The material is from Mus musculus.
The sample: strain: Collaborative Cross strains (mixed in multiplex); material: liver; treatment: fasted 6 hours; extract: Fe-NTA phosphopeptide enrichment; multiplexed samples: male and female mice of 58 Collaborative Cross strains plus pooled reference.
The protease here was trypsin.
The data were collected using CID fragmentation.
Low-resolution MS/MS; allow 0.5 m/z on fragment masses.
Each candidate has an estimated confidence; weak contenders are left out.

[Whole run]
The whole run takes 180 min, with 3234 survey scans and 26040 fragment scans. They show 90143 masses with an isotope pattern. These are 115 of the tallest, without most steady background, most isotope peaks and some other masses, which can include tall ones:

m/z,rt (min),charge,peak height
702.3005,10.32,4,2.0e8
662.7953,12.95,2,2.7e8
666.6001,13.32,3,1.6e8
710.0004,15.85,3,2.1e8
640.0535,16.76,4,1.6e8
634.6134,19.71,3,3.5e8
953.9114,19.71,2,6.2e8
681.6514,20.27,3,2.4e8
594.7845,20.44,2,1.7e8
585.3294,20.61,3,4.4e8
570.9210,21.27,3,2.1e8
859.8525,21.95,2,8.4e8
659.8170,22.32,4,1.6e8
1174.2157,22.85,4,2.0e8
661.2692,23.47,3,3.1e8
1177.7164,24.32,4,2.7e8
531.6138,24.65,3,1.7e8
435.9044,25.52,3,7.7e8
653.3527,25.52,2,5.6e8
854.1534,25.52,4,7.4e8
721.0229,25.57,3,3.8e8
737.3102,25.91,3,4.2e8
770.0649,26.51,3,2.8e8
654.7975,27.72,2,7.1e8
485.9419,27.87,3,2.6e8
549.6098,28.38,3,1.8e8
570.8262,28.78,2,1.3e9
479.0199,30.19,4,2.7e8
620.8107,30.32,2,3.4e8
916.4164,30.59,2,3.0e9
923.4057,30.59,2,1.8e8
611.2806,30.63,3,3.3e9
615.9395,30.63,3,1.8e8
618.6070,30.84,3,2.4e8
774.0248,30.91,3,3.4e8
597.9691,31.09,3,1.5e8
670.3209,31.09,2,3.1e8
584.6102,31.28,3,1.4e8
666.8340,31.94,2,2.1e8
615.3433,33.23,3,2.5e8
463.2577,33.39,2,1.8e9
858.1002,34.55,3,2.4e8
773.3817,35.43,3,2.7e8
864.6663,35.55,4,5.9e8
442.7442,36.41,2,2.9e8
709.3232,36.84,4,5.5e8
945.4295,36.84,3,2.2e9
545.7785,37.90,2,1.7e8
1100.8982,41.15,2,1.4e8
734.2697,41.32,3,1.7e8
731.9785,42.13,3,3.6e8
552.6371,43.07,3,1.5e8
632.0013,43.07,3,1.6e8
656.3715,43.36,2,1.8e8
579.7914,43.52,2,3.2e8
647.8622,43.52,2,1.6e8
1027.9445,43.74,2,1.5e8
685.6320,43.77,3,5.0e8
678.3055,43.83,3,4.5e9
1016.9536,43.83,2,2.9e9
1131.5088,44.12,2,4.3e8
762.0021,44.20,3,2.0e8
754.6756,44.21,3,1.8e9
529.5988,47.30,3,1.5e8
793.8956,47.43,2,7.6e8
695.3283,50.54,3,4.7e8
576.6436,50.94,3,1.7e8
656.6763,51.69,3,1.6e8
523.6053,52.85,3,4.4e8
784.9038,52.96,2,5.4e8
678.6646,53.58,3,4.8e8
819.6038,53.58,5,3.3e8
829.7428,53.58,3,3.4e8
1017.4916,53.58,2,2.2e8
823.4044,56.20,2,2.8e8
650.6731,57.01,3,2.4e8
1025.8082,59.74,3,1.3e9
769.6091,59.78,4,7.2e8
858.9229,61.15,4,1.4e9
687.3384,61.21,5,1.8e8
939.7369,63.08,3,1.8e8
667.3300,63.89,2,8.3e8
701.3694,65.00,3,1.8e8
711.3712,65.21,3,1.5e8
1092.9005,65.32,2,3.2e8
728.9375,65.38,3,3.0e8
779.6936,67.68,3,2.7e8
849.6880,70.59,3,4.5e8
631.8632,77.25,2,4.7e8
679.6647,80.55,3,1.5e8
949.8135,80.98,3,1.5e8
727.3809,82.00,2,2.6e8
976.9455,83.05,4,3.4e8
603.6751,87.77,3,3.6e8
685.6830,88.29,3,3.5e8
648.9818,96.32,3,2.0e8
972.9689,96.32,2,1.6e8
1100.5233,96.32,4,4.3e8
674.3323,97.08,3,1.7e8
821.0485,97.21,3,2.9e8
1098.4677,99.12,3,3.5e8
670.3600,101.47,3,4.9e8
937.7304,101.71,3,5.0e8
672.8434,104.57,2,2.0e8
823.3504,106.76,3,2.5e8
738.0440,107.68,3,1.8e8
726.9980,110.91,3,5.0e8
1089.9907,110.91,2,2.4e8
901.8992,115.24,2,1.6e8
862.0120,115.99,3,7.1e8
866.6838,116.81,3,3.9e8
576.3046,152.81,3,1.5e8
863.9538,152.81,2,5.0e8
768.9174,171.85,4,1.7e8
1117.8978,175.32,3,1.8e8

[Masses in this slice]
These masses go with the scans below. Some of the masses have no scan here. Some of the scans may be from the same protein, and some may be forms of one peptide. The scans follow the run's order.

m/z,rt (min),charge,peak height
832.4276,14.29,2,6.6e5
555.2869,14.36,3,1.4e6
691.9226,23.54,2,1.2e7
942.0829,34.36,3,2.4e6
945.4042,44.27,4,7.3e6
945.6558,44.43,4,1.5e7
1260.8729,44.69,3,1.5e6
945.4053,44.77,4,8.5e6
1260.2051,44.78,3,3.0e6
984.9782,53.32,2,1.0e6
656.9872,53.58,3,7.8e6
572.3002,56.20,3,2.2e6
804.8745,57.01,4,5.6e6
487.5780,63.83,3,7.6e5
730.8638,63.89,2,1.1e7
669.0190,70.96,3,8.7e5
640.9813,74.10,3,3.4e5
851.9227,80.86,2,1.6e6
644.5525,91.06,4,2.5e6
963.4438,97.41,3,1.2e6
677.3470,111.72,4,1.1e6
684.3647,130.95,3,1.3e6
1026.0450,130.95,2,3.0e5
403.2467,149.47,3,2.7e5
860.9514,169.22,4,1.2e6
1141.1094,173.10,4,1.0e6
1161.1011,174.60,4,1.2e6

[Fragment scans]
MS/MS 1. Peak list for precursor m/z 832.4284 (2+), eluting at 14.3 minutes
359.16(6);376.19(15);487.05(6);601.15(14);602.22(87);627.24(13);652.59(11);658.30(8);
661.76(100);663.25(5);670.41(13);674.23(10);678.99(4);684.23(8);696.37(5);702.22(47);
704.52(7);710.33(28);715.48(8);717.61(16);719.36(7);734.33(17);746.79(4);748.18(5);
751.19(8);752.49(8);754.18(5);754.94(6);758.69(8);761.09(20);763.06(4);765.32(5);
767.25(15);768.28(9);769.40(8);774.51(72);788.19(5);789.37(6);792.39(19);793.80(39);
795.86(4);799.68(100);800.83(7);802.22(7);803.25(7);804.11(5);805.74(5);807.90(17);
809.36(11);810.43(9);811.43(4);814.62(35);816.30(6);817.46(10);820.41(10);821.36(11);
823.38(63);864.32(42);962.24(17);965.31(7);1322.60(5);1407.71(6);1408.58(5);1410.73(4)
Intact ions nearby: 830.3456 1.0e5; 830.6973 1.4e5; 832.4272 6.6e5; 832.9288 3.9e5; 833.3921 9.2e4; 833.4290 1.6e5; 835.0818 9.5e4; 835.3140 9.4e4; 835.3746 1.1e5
Assignment: [TMT6plex]-EQNTPPK[TMT6plex]S[Phospho]PQ
Confidence: near certain, 99%
Fragment matches:
b8-H3PO4 2+: 661.76
p-H2O 2+: 823.38
b4: 702.22
y6-H3PO4: 864.32
b9-H3PO4 2+: 710.33
y6: 962.24
y5-H3PO4: 767.25
b3: 601.15
y4-H3PO4: 670.41
b7 2+: 627.24
a4: 674.23
y4-NH3: 751.19
b4-H2O: 684.23
y7-H3PO4: 965.31
b1: 359.16
b2: 487.05
b8-H3PO4: 1322.60

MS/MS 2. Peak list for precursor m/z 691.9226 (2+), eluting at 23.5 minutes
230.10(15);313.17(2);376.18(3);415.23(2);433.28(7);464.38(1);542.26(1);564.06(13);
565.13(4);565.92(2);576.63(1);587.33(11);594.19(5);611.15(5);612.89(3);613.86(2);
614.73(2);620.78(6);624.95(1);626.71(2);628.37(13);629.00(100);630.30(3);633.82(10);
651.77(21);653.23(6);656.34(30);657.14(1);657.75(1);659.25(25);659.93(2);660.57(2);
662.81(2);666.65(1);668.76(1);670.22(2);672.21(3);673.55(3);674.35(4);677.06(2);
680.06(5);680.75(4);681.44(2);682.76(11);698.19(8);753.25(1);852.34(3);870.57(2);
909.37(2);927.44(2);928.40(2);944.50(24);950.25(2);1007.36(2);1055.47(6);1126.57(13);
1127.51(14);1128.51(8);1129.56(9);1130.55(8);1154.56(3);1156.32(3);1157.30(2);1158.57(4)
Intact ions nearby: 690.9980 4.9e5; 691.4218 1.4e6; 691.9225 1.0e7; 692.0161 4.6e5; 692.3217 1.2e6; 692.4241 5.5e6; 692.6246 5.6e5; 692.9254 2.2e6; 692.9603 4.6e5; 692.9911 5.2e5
Assignment: no confident match

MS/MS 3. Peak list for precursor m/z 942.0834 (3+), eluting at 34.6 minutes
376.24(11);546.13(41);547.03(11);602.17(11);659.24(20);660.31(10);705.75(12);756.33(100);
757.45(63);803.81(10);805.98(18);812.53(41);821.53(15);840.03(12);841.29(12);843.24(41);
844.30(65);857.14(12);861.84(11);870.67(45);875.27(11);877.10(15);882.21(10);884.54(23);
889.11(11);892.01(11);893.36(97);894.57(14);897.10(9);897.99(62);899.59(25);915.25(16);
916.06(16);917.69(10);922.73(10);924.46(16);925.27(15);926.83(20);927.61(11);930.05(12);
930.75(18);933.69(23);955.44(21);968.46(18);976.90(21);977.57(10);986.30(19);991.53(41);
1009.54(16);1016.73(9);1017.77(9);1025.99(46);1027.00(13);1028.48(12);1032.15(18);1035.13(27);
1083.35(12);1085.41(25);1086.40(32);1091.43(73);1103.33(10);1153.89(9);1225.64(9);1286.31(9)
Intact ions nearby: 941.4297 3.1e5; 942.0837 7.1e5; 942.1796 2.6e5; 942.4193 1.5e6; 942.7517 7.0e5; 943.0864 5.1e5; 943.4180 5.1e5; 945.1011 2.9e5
Assignment: [TMT6plex]-C[Carbamidomethyl]SS[Phospho]PVDMDHSNAEGGQSPGPEK[TMT6plex]
Confidence: likely, 80%
Runners-up: [TMT6plex]-C[Carbamidomethyl]S[Phospho]SPVDMDHSNAEGGQSPGPEK[TMT6plex] (long shot, 20%)
Fragment matches (top candidate):
y5: 756.33
y19 2+: 1091.43
y5 isotope: 757.45
b17-H2O 2+: 1025.99
b13 2+: 870.67
y6: 843.24
b16 2+: 991.53
b3-H3PO4: 546.13
y14 2+ or y21 3+: 812.53
b7: 1086.40
b17 2+: 1035.13
y9: 1085.41
b6: 955.44
y4: 659.24
b12 2+: 805.98
b13-H3PO4 2+: 821.53
b18 2+: 1083.35
y8: 1028.48
y1: 376.24
b3-H3PO4 isotope: 547.03
y3: 602.17
y4 isotope: 660.31

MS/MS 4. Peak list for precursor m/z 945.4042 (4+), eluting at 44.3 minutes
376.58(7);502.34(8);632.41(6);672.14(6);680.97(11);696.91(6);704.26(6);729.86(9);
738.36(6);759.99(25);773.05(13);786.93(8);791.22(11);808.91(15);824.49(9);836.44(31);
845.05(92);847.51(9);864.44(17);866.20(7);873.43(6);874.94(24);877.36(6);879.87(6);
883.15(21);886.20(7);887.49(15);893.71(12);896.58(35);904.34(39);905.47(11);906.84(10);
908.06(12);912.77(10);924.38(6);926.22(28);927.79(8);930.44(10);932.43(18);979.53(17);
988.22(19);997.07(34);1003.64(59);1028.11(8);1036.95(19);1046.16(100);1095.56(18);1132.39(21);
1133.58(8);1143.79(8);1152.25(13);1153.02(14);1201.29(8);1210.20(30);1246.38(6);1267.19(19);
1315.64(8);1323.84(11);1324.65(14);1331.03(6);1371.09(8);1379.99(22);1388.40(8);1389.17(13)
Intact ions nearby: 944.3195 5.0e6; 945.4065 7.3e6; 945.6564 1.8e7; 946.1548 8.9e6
Assignment: [TMT6plex]-TEDESLVENNDNVDETEGS[Phospho]EEEDRENDK[TMT6plex]
Confidence: near certain, 98%
Fragment matches:
y15 2+: 1046.16
y19 3+ or b13 2+: 845.05
b7: 1003.64
b6: 904.34
y23 3+ or y15-H3PO4 2+: 997.07
y18 2+: 1210.20
y21 3+: 926.22
y11-H3PO4 2+: 759.99
y13-H3PO4 2+: 874.94
y20 3+: 883.15
b8: 1132.39
y15-H2O 2+: 1036.95
y19 2+: 1267.19
y16 2+: 1095.56
y14-H2O 2+: 979.53
y11 2+: 808.91
y17 2+: 1152.25
y20 2+: 1323.84
b5: 791.22
b10 2+: 680.97
b6 isotope: 905.47
y12-H3PO4 2+: 824.49
b8 isotope: 1133.58
y21 2+: 1388.40
y8 2+: 632.41
b4: 704.26
y9 2+: 696.91

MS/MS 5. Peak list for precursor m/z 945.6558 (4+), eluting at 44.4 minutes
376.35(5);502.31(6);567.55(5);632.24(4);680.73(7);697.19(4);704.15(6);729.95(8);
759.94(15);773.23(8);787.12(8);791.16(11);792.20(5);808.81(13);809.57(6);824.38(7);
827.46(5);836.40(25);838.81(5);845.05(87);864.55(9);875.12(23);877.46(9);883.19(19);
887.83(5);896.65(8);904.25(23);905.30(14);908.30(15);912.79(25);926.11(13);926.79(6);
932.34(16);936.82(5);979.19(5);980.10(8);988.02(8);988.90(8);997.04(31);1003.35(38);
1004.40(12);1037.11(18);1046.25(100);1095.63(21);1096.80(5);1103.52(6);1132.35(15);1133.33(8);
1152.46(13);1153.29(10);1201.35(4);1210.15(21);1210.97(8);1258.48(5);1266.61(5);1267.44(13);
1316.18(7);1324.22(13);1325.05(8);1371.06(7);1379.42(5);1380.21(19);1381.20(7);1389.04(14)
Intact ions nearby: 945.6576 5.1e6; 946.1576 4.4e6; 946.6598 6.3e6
Assignment: [TMT6plex]-TEDESLVENNDNVDETEGS[Phospho]EEEDRENDK[TMT6plex] picked at isotope +1
Confidence: very likely, 95%
Fragment matches:
y15 2+: 1046.25
y19 3+: 845.05
b7: 1003.35
y15-H3PO4 2+ or y23 3+: 997.04
b6: 904.25
y16 2+: 1095.63
y18 2+: 1210.15
y20 3+: 883.19
y11-H3PO4 2+: 759.94
b8: 1132.35
y22-H3PO4 2+ or y21 2+: 1389.04
b6 isotope: 905.30
y21 3+: 926.11
y19 2+: 1267.44
y11 2+: 808.81
y20 2+: 1324.22
y17 2+: 1152.46
b7 isotope: 1004.40
b5: 791.16
b8 isotope: 1133.33
b5-H2O: 773.23
y12-H3PO4 2+: 824.38
y17-H3PO4 2+: 1103.52
b4: 704.15
b5 isotope: 792.20
y8 2+: 632.24

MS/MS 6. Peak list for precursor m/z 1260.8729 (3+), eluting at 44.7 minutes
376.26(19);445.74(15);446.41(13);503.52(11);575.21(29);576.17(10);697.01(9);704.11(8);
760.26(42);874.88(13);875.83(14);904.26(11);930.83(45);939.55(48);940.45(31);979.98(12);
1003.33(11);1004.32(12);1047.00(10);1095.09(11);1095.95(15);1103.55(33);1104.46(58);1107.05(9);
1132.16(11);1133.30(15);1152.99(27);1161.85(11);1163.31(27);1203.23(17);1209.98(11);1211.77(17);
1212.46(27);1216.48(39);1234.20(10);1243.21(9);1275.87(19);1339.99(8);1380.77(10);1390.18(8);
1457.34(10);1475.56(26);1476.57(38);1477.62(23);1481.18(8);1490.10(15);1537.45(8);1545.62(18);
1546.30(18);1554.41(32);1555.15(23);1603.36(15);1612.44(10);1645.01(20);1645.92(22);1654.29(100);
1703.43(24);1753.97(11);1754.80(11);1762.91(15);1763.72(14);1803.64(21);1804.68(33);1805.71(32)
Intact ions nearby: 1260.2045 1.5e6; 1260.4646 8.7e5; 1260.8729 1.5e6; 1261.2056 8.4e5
Assignment: [TMT6plex]-TEDESLVENNDNVDETEGS[Phospho]EEEDREN[Deamidated]DK[TMT6plex] picked at isotope +1
Confidence: long shot, 25%
Runners-up: [TMT6plex]-TEDESLVENNDNVDETEGS[Phospho]EEEDRENDK[TMT6plex] picked at isotope +2 (long shot, 20%); [TMT6plex]-TEDESLVENN[Deamidated]DNVDETEGS[Phospho]EEEDRENDK[TMT6plex] picked at isotope +1 (long shot, 15%); [TMT6plex]-TEDESLVENNDNVDET[Phospho]EGSEEEDRENDK[TMT6plex] picked at isotope +2 (long shot, 10%)
Fragment matches (top candidate):
a8 or y17-H3PO4 2+: 1104.46
y11-H3PO4 2+: 760.26
y25-H3PO4 2+: 1554.41
b3: 575.21
y17 2+: 1152.99
b11: 1475.56
b14: 1803.64
b26 2+: 1645.01
y1: 376.26
y16 2+: 1095.95
y25 2+: 1603.36
y5 2+: 446.41
y14-H2O 2+: 979.98
b6: 904.26
b7: 1003.33
b3 isotope: 576.17
y21-H3PO4 2+: 1339.99
b4: 704.11

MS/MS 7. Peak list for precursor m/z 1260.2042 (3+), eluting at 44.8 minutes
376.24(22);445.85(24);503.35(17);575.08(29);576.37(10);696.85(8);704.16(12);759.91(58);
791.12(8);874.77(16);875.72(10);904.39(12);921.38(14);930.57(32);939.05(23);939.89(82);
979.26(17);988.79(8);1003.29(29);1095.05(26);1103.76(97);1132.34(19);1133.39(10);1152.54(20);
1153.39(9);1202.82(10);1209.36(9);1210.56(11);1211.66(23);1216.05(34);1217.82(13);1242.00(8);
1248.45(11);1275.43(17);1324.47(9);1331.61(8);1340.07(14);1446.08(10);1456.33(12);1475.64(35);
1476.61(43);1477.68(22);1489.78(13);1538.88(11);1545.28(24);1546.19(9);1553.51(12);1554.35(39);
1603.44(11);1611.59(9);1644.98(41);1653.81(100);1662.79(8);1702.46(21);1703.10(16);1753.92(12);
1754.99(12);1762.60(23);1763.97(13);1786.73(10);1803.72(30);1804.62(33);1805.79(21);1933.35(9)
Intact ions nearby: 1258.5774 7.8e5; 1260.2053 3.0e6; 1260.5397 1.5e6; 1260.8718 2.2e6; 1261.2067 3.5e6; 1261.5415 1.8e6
Same neutral mass as scan 4, in a different charge state. Shared peaks include that scan's b4, b6, b8, y9 2+ and y17 2+.
Assignment: [TMT6plex]-TEDESLVENNDNVDETEGS[Phospho]EEEDRENDK[TMT6plex]
Confidence: very likely, 85%
Runners-up: [TMT6plex]-TEDESLVENNDNVDET[Phospho]EGSEEEDRENDK[TMT6plex] (long shot, 15%)
Fragment matches (top candidate):
y17-H3PO4 2+: 1103.76
y14-H3PO4 2+: 939.89
y11-H3PO4 2+: 759.91
b26 2+: 1644.98
b11: 1475.64
b14 isotope: 1804.62
b14: 1803.72
b3: 575.08
y5 2+: 445.85
y1: 376.24
b27 2+: 1702.46
y17 2+: 1152.54
b8: 1132.34
y6 2+: 503.35
y13-H3PO4 2+: 874.77
y25-H3PO4 2+: 1553.51
b4: 704.16
b6: 904.39
b25-H3PO4 2+: 1538.88
b8 isotope: 1133.39
b14-NH3: 1786.73
y20 2+: 1324.47
y14 2+: 988.79
y9 2+: 696.85

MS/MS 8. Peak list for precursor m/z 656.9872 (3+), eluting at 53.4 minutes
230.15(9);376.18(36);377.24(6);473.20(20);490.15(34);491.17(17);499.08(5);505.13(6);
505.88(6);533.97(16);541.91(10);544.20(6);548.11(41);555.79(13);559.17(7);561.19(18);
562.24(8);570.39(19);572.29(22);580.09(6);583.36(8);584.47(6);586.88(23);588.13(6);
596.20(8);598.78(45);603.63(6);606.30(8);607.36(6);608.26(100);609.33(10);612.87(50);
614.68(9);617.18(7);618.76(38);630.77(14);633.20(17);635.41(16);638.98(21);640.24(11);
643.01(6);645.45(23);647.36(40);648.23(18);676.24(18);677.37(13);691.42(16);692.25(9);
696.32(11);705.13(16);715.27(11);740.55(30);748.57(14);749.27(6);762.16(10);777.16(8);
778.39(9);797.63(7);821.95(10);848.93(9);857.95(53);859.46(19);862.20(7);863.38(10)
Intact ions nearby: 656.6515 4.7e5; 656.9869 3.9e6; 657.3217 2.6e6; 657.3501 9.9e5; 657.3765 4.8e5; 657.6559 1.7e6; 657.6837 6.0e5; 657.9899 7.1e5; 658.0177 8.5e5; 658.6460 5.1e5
Assignment: [TMT6plex]-TGQAAGFS[Phospho]YTDANK[TMT6plex]
Confidence: very likely, 90%
Fragment matches:
b9-H3PO4 2+: 548.11
b10 2+: 647.36
y8-H2O 2+: 618.76
y1: 376.18
y2: 490.15
y2-NH3: 473.20
y4: 676.24
y3: 561.19
b11 2+: 705.13
b6: 715.27
b5-H2O: 640.24
y3 isotope: 562.24
y5: 777.16
b7: 862.20
a4: 559.17
y1 isotope: 377.24
y3-NH3: 544.20
y7-H3PO4 2+: 505.13
b3-NH3: 499.08

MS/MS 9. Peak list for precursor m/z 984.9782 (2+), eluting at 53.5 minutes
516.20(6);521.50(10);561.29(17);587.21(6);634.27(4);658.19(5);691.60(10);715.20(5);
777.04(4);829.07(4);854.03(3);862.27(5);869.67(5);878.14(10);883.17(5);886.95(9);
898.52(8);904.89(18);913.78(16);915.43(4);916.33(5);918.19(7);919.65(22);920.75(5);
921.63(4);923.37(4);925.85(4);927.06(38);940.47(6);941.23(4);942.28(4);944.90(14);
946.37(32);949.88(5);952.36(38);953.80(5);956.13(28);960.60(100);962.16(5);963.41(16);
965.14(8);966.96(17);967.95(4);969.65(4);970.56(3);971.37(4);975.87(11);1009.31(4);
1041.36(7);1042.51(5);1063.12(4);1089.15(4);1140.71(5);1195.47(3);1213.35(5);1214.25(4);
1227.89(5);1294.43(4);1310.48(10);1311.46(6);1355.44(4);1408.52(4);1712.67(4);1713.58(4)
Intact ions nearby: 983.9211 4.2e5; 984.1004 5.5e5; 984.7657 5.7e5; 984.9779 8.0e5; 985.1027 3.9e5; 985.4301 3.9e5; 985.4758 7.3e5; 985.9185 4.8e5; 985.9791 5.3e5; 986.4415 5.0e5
The same neutral mass as scan 8, at another charge and at about the same time. Shared peaks include scan 8's b6, b7 and y3.
Assignment: [TMT6plex]-TGQAAGFS[Phospho]YTDANK[TMT6plex]
Confidence: very likely, 90%
Fragment matches:
y3: 561.29
p-H2O 2+: 975.87
y10 2+: 691.60
b11-H3PO4: 1310.48
b4: 587.21
y6: 940.47
b3: 516.20
y9-H3PO4: 1213.35
b7: 862.27
b6: 715.20
b11: 1408.52
y7-H3PO4: 1009.31
y6-NH3: 923.37
y11-H3PO4: 1355.44
y9-H3PO4 isotope: 1214.25
y9-NH3: 1294.43
b10-H3PO4: 1195.47

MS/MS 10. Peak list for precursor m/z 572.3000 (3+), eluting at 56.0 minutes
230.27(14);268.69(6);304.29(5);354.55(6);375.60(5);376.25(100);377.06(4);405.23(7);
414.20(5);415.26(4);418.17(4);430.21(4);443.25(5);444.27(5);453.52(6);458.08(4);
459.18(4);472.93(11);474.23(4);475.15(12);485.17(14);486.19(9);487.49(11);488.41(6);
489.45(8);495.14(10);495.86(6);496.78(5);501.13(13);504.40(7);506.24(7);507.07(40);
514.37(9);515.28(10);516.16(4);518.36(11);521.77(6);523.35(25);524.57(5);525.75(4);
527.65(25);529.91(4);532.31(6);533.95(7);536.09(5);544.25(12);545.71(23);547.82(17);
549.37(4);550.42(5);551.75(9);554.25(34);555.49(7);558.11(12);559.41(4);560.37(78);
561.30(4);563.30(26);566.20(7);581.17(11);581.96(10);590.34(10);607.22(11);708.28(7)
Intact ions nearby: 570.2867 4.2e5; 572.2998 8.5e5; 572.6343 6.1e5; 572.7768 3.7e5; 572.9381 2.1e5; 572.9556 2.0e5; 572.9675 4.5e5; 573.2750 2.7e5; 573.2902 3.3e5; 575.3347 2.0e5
Assignment: [TMT6plex]-LPSTPT[Phospho]TTAC[Carbamidomethyl]K[TMT6plex]
Confidence: long shot, 35%
Runners-up: [TMT6plex]-LPST[Phospho]PTTTAC[Carbamidomethyl]K[TMT6plex] (long shot, 35%); [TMT6plex]-LPSTPTT[Phospho]TAC[Carbamidomethyl]K[TMT6plex] (long shot, 20%)
Fragment matches (top candidate):
y1: 376.25
b8-H2O 2+ or y8-H3PO4 2+: 545.71
y7 2+: 544.25
y3: 607.22
y2-H2O: 518.36
b9 2+ or y3-NH3: 590.34
y4: 708.28
y1 isotope: 377.06

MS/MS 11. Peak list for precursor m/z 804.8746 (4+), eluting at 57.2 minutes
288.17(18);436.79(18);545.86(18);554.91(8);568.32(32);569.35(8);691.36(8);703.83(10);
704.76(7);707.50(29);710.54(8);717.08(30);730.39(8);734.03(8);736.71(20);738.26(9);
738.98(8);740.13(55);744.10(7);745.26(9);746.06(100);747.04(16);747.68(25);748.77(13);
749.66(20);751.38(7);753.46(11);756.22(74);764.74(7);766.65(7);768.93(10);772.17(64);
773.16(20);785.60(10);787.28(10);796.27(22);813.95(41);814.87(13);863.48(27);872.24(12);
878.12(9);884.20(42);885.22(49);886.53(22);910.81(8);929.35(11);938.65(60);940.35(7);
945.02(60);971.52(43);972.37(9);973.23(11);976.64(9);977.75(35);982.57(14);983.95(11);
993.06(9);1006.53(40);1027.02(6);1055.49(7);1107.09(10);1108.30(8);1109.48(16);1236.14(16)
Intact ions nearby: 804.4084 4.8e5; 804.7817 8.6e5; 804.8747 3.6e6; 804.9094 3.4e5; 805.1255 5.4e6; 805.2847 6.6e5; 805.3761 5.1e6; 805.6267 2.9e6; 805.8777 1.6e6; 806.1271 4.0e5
Assignment: [TMT6plex]-ASSSPGRPPS[Phospho]FTQDC[Carbamidomethyl]SHHSPGLEAEIR
Confidence: toss-up, 45%
Runners-up: [TMT6plex]-ASSS[Phospho]PGRPPSFTQDC[Carbamidomethyl]SHHSPGLEAEIR (long shot, 35%)
Fragment matches (top candidate):
b13-H3PO4 2+: 756.22
y9: 971.52
y8: 884.20
b14-H3PO4 2+: 813.95
b10-H3PO4 2+: 568.32
b7 2+: 436.79
y2: 288.17
y7: 787.28
b17 3+: 703.83
y9 isotope: 972.37
y10 2+: 554.91
y6: 730.39
y26-H3PO4 3+: 940.35
y18-H3PO4 2+: 1027.02

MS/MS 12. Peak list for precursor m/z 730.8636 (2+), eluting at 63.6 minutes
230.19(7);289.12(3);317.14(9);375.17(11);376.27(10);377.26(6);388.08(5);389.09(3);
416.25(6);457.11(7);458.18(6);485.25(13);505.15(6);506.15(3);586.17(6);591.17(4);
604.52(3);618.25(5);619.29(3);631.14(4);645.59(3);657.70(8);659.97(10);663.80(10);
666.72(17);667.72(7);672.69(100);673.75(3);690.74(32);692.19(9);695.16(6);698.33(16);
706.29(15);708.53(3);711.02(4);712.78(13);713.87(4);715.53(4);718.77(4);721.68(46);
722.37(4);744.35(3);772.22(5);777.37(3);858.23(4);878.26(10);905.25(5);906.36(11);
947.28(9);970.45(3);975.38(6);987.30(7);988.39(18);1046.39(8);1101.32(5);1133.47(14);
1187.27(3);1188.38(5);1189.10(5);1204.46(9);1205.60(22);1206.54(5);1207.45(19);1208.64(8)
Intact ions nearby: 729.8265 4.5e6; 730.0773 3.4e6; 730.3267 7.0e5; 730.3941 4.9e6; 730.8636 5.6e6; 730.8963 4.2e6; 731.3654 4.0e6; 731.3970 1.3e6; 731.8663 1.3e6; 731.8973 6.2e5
Assignment: [TMT6plex]-SVS[Phospho]TVSSELSR
Confidence: very likely, 85%
Runners-up: [TMT6plex]-SVSTVS[Phospho]SELSR (long shot, 5%); [TMT6plex]-SVST[Phospho]VSSELSR (long shot, 5%)
Fragment matches (top candidate):
p-H2O 2+: 721.68
b8-H3PO4: 988.39
b3-H3PO4: 485.25
y3: 375.17
y8: 878.26
b1: 317.14
y9-H3PO4: 947.28
y10-H3PO4: 1046.39
b2: 416.25
b4-H3PO4: 586.17
a2: 388.08
b6-H3PO4: 772.22
y5: 591.17
a1: 289.12
y7: 777.37

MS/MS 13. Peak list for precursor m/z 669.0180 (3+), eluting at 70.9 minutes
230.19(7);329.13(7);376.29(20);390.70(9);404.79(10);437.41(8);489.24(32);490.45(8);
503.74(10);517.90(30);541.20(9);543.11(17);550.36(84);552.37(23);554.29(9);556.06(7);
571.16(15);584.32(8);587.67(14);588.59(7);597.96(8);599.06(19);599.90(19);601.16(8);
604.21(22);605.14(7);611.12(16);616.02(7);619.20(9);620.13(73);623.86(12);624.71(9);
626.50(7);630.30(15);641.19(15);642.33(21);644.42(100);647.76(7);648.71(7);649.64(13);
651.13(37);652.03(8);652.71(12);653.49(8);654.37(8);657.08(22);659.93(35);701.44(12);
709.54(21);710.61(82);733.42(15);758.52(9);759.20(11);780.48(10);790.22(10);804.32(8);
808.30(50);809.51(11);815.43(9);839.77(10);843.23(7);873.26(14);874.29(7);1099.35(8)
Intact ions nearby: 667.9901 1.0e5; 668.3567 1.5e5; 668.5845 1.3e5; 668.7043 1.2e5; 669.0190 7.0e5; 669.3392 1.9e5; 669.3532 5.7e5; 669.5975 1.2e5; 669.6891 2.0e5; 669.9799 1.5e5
Assignment: [TMT6plex]-LIQSHPES[Phospho]AEDLK[TMT6plex]
Confidence: near certain, 99%
Fragment matches:
y8-H3PO4 2+ or y7 2+: 550.36
b5: 808.30
y2: 489.24
b7 2+: 517.90
b8-H3PO4 2+: 552.37
y3: 604.21
y1: 376.29
y8 2+: 599.06
y4: 733.42
b9-H3PO4 2+: 587.67
b10 2+: 701.44
b11 2+: 759.20
b5 2+: 404.79
b12 2+: 815.43
b4-NH3: 654.37
b3: 584.32
y5: 804.32
b8 2+: 601.16
y6-H3PO4 2+: 437.41
y8-H3PO4: 1099.35
y3 isotope: 605.14

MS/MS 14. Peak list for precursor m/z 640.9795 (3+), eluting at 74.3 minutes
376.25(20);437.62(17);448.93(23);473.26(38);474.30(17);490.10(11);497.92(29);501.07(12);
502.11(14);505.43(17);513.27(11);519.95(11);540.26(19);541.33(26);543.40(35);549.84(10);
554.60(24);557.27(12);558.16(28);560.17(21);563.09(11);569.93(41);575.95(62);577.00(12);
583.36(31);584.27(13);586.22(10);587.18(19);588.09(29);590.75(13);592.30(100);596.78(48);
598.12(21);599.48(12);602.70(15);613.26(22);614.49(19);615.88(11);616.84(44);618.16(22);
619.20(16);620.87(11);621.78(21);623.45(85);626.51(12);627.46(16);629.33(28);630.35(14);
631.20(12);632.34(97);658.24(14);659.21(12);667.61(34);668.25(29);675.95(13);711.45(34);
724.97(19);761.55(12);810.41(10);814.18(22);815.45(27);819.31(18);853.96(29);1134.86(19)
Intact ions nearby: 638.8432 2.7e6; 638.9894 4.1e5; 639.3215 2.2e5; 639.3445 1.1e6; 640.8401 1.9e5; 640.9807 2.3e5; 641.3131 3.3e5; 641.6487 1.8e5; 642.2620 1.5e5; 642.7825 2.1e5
Assignment: [TMT6plex]-S[Phospho]PS[Phospho]PVHLPEDPK[TMT6plex]
Confidence: very likely, 95%
Fragment matches:
y2: 473.26
b9 2+: 667.61
y3: 588.09
b9-H3PO4 2+: 618.16
y5: 814.18
y1: 376.25
b8 2+: 602.70
b9-H2O 2+: 658.24
b3-H3PO4: 563.09

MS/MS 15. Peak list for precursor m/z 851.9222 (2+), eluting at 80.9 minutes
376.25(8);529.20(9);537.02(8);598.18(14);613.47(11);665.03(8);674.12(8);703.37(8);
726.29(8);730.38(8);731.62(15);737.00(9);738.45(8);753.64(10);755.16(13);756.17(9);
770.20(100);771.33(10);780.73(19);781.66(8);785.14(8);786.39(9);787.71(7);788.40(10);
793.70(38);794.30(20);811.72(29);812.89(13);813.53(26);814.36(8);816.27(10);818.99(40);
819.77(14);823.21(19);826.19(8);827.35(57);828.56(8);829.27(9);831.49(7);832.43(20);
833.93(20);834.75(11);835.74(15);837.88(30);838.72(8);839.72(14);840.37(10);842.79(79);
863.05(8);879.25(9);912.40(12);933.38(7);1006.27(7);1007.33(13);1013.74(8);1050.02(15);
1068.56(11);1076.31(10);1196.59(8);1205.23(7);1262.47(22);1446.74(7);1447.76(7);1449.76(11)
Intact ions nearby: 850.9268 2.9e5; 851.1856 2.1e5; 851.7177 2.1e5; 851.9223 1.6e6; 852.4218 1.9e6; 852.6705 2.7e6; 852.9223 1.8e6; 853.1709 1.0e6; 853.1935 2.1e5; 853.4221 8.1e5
Assignment: [TMT6plex]-LGES[Phospho]QTLQQFSR
Confidence: very likely, 90%
Runners-up: [TMT6plex]-LGESQT[Phospho]LQQFSR (long shot, 5%)
Fragment matches (top candidate):
p-H2O 2+: 842.79
b6-H3PO4: 827.35
y11-H3PO4: 1262.47
b4-H3PO4: 598.18
y8: 1007.33
b8-H3PO4: 1068.56
b3: 529.20
y7: 879.25
b9-H3PO4: 1196.59
b5-H3PO4: 726.29

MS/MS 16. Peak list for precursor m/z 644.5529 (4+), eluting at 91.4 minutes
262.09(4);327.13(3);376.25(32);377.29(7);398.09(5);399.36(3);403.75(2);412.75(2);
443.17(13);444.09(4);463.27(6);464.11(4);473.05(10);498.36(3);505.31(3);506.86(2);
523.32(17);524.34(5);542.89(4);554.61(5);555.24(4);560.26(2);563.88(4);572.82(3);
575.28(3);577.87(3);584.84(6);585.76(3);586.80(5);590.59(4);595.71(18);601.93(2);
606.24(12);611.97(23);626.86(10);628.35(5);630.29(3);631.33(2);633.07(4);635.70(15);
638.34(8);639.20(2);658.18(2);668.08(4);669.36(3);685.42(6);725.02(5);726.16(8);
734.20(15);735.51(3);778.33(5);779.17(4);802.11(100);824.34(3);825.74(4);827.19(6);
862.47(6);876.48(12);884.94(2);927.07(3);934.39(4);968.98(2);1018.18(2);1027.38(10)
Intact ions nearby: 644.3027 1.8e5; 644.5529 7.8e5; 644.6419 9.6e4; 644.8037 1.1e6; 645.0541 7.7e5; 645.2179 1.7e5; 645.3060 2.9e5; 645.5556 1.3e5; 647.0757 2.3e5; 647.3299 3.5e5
Assignment: [TMT6plex]-NVPQEESLEDS[Phospho]DVDADFK[TMT6plex]
Confidence: likely, 75%
Runners-up: [TMT6plex]-NVPQEES[Phospho]LEDSDVDADFK[TMT6plex] (long shot, 20%)
Fragment matches (top candidate):
y1: 376.25
y9-H3PO4 2+: 611.97
y2: 523.32
b2: 443.17
b13 2+: 876.48
b16 2+: 1027.38
y3: 638.34
y1 isotope: 377.29
y2 isotope: 524.34
b2 isotope: 444.09
y5: 824.34
y3 isotope: 639.20

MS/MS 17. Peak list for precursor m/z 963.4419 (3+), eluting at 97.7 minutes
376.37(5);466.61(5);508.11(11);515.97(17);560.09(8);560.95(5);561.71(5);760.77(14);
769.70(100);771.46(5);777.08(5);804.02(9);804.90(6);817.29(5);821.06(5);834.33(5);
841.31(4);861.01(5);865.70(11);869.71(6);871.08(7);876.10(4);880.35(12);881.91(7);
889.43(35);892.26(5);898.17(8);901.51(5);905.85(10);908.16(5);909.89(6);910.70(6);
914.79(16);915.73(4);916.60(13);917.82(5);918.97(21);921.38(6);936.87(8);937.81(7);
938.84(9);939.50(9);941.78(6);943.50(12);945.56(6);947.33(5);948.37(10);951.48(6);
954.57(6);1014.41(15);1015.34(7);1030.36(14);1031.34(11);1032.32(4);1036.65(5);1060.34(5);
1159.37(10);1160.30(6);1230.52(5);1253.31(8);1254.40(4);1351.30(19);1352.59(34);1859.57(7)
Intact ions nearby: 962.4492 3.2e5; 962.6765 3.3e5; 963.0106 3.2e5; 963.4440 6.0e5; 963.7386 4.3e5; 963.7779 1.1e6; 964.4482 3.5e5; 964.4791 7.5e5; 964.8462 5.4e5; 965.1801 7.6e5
Assignment: [TMT6plex]-TVS[Phospho]IS[Phospho]ESEEPPLAEPEDEPSK[TMT6plex]
Confidence: long shot, 35%
Runners-up: [TMT6plex]-TVS[Phospho]ISES[Phospho]EEPPLAEPEDEPSK[TMT6plex] (long shot, 20%); [TMT6plex]-TVSIS[Phospho]ES[Phospho]EEPPLAEPEDEPSK[TMT6plex] (long shot, 20%); [TMT6plex]-T[Phospho]VS[Phospho]ISESEEPPLAEPEDEPSK[TMT6plex] (long shot, 5%)
Fragment matches (top candidate):
y12 2+: 769.70
y14-H2O 2+: 889.43
b9: 1351.30
y12-NH3 2+ or y12-H2O 2+: 760.77
y7: 1030.36
y7 isotope: 1031.34
b13 2+: 865.70
y8: 1159.37
y14 2+: 898.17
y3: 560.09
b9-H3PO4: 1253.31
y15 2+: 941.78
y8 isotope: 1160.30
b6-H3PO4: 908.16
b9-H3PO4 isotope: 1254.40

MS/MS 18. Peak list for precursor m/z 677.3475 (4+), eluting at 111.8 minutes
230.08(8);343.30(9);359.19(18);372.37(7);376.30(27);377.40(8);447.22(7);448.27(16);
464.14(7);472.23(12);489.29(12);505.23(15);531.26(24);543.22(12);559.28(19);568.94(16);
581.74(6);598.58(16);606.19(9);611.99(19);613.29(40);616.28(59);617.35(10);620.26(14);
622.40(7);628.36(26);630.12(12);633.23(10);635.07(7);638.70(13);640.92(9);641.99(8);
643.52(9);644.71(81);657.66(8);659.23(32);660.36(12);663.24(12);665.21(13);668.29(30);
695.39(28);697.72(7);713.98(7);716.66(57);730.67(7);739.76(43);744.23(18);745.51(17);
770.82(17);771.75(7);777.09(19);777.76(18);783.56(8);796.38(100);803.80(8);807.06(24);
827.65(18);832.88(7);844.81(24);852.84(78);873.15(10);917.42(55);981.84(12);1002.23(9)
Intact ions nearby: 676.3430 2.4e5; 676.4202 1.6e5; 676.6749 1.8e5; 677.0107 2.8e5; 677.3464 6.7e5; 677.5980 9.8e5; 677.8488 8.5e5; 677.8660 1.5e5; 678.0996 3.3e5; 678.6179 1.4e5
Assignment: [TMT6plex]-LDPAQS[Phospho]ASRENLLEEQGSIALR
Confidence: likely, 65%
Runners-up: [TMT6plex]-LDPAQSAS[Phospho]RENLLEEQGSIALR (long shot, 30%)
Fragment matches (top candidate):
b12 2+: 796.38
b13 2+: 852.84
y6: 616.28
b14 2+: 917.42
b11 2+: 739.76
y5: 559.28
y3: 359.19
y7: 744.23
y4: 472.23
b15 2+: 981.84
y6 isotope: 617.35
b1: 343.30
b13-H3PO4 2+: 803.80
b11-H2O 2+: 730.67

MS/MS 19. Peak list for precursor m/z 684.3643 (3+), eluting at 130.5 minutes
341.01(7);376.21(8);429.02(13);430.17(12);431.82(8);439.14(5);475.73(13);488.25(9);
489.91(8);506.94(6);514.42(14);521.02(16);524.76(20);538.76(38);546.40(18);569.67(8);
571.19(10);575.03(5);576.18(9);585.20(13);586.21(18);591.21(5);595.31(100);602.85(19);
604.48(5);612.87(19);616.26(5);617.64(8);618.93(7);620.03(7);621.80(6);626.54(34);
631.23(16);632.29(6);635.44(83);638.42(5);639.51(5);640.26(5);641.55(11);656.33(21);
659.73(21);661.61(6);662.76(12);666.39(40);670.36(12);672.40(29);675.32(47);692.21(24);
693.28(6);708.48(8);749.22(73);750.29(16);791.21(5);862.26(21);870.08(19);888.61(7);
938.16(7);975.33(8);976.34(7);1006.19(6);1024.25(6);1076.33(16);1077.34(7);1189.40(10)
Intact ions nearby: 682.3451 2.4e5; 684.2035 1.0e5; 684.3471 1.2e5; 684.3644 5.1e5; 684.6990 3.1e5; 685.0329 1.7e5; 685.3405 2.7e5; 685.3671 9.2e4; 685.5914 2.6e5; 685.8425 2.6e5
Assignment: [TMT6plex]-TIGDS[Phospho]PPVLLGGPVYTR
Confidence: near certain, 98%
Fragment matches:
b9 2+: 595.31
y7: 749.22
b8 2+: 538.76
y6: 692.21
b12-H3PO4 2+: 659.73
y8 or b6-H2O: 862.26
b10-H3PO4 2+: 602.85
b9-H3PO4 2+: 546.40
y11 2+ or b9-H2O 2+: 586.21
b8: 1076.33
y7 isotope: 750.29
b11-H3PO4 2+: 631.23
b9: 1189.40
y9 2+: 488.25
y8 2+: 431.82
b8-H3PO4 2+: 489.91
y9: 975.33
b15 2+: 888.61
b8 isotope: 1077.34
y6 isotope: 693.28
y3: 439.14
b4: 616.26

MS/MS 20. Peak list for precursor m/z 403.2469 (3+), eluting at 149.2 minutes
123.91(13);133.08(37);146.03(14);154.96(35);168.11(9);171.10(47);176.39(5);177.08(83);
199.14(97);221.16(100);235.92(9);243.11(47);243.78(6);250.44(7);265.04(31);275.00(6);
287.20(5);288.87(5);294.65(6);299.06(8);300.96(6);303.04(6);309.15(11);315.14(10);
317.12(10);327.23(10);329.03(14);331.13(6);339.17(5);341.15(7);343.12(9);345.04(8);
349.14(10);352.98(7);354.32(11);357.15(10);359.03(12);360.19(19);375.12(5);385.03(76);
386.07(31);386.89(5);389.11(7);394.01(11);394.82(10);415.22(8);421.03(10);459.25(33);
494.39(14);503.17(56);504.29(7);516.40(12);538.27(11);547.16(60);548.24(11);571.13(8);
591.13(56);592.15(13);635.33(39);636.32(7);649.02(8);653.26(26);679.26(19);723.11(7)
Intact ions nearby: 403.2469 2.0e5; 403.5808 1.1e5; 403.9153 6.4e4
Assignment: unassigned

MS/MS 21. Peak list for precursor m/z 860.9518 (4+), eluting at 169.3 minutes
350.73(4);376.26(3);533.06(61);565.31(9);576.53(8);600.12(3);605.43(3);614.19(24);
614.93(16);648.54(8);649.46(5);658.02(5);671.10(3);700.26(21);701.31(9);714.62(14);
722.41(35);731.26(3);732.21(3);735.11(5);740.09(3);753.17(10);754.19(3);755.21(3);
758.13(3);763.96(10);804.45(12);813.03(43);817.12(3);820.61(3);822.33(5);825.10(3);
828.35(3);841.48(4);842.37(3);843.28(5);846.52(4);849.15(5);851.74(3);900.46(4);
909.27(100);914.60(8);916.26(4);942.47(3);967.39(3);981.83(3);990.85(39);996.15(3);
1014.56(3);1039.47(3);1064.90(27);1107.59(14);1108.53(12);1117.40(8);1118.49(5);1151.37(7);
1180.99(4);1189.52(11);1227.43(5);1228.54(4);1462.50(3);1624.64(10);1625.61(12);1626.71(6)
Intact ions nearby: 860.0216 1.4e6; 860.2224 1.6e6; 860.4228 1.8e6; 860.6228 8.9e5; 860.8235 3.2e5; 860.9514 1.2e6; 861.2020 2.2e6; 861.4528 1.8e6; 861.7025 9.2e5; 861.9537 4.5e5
Assignment: [TMT6plex]-TSASLS[Phospho]SANVSFYPPPSSSLSPPGLPNLK[TMT6plex]
Confidence: long shot, 20%
Runners-up: [TMT6plex]-TSAS[Phospho]LSSANVSFYPPPSSSLSPPGLPNLK[TMT6plex] (long shot, 20%); [TMT6plex]-TS[Phospho]ASLSSANVSFYPPPSSSLSPPGLPNLK[TMT6plex] (long shot, 20%); [TMT6plex]-TSASLSS[Phospho]ANVSFYPPPSSSLSPPGLPNLK[TMT6plex] (long shot, 15%)
Fragment matches (top candidate):
y16 2+: 909.27
y8 2+: 533.06
y17 2+: 990.85
b10 2+: 614.19
y4: 700.26
y19 2+: 1107.59
b13 isotope: 1625.61
b21 2+: 1189.52
b13: 1624.64
y4 isotope: 701.31
b10: 1227.43
b8-H3PO4: 916.26
y4 2+: 350.73
y1: 376.26
b8: 1014.56
y7: 967.39
a6: 828.35

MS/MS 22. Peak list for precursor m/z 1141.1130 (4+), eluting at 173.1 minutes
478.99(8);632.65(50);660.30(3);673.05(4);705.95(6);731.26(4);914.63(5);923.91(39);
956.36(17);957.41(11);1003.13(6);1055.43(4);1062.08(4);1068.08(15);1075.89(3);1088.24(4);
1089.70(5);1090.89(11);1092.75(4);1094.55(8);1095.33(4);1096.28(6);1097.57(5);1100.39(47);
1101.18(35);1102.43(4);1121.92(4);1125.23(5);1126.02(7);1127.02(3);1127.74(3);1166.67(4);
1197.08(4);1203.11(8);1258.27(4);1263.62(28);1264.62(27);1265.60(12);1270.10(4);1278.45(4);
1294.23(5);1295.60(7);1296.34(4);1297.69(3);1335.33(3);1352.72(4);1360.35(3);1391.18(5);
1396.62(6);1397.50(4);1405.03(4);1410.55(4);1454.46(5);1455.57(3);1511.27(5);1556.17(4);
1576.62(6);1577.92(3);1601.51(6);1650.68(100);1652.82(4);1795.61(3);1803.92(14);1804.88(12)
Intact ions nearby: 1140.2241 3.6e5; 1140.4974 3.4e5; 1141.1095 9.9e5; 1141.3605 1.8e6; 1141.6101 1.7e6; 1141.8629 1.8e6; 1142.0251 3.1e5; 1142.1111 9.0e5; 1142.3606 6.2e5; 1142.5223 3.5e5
Assignment: [TMT6plex]-FTSSQTQSPTPPK[TMT6plex]PPS[Phospho]PSFELGLSNFPPLPGAAGNLK[TMT6plex]
Confidence: long shot, 25%
Runners-up: [TMT6plex]-FTSSQTQSPT[Phospho]PPK[TMT6plex]PPSPSFELGLSNFPPLPGAAGNLK[TMT6plex] (long shot, 20%); [TMT6plex]-FTSSQTQS[Phospho]PTPPK[TMT6plex]PPSPSFELGLSNFPPLPGAAGNLK[TMT6plex] (long shot, 15%); [TMT6plex]-FTSSQTQSPTPPK[TMT6plex]PPSPSFELGLS[Phospho]NFPPLPGAAGNLK[TMT6plex] (long shot, 10%)
Fragment matches (top candidate):
y11 2+: 632.65
b13 2+: 923.91
y11: 1263.62
y11 isotope: 1264.62
y8: 956.36
b29 2+: 1803.92
y8 isotope: 957.41
y28-H3PO4 3+: 1090.89
b8: 1096.28
y12 2+: 705.95
y10: 1166.67
y5: 731.26
y4: 660.30

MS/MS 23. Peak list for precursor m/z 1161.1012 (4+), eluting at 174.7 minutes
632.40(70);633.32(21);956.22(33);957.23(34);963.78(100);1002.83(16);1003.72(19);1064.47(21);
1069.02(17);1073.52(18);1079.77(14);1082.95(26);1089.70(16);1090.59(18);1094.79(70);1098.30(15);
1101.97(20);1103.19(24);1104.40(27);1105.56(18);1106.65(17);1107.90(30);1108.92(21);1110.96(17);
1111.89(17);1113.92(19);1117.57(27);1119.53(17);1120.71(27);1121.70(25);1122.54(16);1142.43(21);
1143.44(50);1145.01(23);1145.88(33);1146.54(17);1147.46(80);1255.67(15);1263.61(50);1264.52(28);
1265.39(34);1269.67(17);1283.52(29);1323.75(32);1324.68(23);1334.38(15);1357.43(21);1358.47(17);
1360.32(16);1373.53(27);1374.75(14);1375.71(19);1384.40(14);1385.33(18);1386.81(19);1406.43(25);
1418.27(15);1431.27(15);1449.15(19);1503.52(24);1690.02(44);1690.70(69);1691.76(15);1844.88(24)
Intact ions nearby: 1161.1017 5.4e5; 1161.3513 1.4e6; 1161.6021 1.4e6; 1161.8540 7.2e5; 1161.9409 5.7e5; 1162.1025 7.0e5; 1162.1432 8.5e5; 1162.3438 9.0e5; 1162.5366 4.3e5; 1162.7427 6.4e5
Assignment: no reliable match

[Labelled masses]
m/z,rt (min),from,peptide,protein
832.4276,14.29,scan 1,[TMT6plex]-EQNTPPK[TMT6plex]S[Phospho]PQ,Larp4b
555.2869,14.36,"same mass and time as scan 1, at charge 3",[TMT6plex]-EQNTPPK[TMT6plex]S[Phospho]PQ,Larp4b
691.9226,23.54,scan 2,not assigned,-
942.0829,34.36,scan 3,[TMT6plex]-C[Carbamidomethyl]SS[Phospho]PVDMDHSNAEGGQSPGPEK[TMT6plex] (site uncertain),Ppp6r2
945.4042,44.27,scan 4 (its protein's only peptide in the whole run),[TMT6plex]-TEDESLVENNDNVDETEGS[Phospho]EEEDRENDK[TMT6plex],Nasp (rests on one peptide)
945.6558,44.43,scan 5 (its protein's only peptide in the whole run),[TMT6plex]-TEDESLVENNDNVDETEGS[Phospho]EEEDRENDK[TMT6plex] picked at isotope +1,Nasp (rests on one peptide)
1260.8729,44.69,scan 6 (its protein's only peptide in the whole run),[TMT6plex]-TEDESLVENNDNVDETEGS[Phospho]EEEDREN[Deamidated]DK[TMT6plex] picked at isotope +1 (only a guess),"Nasp, if the peptide is right (rests on one peptide)"
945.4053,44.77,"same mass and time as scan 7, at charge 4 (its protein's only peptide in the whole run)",[TMT6plex]-TEDESLVENNDNVDETEGS[Phospho]EEEDRENDK[TMT6plex] (site uncertain),Nasp (rests on one peptide)
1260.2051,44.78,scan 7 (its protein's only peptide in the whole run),[TMT6plex]-TEDESLVENNDNVDETEGS[Phospho]EEEDRENDK[TMT6plex] (site uncertain),Nasp (rests on one peptide)
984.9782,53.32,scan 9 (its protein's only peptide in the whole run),[TMT6plex]-TGQAAGFS[Phospho]YTDANK[TMT6plex],Cycs (rests on one peptide)
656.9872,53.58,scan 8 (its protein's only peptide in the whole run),[TMT6plex]-TGQAAGFS[Phospho]YTDANK[TMT6plex],Cycs (rests on one peptide)
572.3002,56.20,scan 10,[TMT6plex]-LPSTPT[Phospho]TTAC[Carbamidomethyl]K[TMT6plex] (site uncertain),Larp4b
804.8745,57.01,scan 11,[TMT6plex]-ASSSPGRPPS[Phospho]FTQDC[Carbamidomethyl]SHHSPGLEAEIR (site uncertain),Farp2
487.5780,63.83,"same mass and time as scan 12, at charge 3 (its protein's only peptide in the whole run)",[TMT6plex]-SVS[Phospho]TVSSELSR (site uncertain),Cideb (rests on one peptide)
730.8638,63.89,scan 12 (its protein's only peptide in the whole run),[TMT6plex]-SVS[Phospho]TVSSELSR (site uncertain),Cideb (rests on one peptide)
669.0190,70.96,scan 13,[TMT6plex]-LIQSHPES[Phospho]AEDLK[TMT6plex],Sptan1
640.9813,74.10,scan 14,[TMT6plex]-S[Phospho]PS[Phospho]PVHLPEDPK[TMT6plex],Larp4b
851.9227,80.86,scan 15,[TMT6plex]-LGES[Phospho]QTLQQFSR (site uncertain),Sptan1
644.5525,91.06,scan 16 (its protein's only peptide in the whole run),[TMT6plex]-NVPQEESLEDS[Phospho]DVDADFK[TMT6plex] (site uncertain),Kpna3 (rests on one peptide)
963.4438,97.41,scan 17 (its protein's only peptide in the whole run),[TMT6plex]-TVS[Phospho]IS[Phospho]ESEEPPLAEPEDEPSK[TMT6plex] (site uncertain),Ccpg1 (rests on one peptide)
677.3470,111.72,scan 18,[TMT6plex]-LDPAQS[Phospho]ASRENLLEEQGSIALR (site uncertain),Sptan1
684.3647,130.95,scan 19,[TMT6plex]-TIGDS[Phospho]PPVLLGGPVYTR,Farp2
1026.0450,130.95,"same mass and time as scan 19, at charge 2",[TMT6plex]-TIGDS[Phospho]PPVLLGGPVYTR,Farp2
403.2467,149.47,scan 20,not assigned,-
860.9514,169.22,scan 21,[TMT6plex]-TSASLS[Phospho]SANVSFYPPPSSSLSPPGLPNLK[TMT6plex] (only a guess),"Farp2, if the peptide is right"
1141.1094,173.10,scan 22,[TMT6plex]-FTSSQTQSPTPPK[TMT6plex]PPS[Phospho]PSFELGLSNFPPLPGAAGNLK[TMT6plex] (only a guess),"Larp4b, if the peptide is right"
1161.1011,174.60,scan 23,not assigned,-

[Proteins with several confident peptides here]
- Scans 1, 10 and 14: 3 peptides of La-related protein 4B (Larp4b, Q6A0A2). These scans cover residues 601-612, 626-636 and 732-741 of its 741 residues. Scan 22 may belong here too.
- Scans 11 and 19: 2 peptides of FERM, ARHGEF and pleckstrin domain-containing protein 2 (Farp2, Q91VS8). These scans cover residues 859-875 and 1025-1051 of its 1065 residues. Scan 21 may belong here too.
- Scans 13, 15 and 18: 3 peptides of Spectrin alpha chain, non-erythrocytic 1 (Sptan1, P16546). These scans cover residues 1024-1045, 1299-1311 and 1547-1558 of its 2472 residues.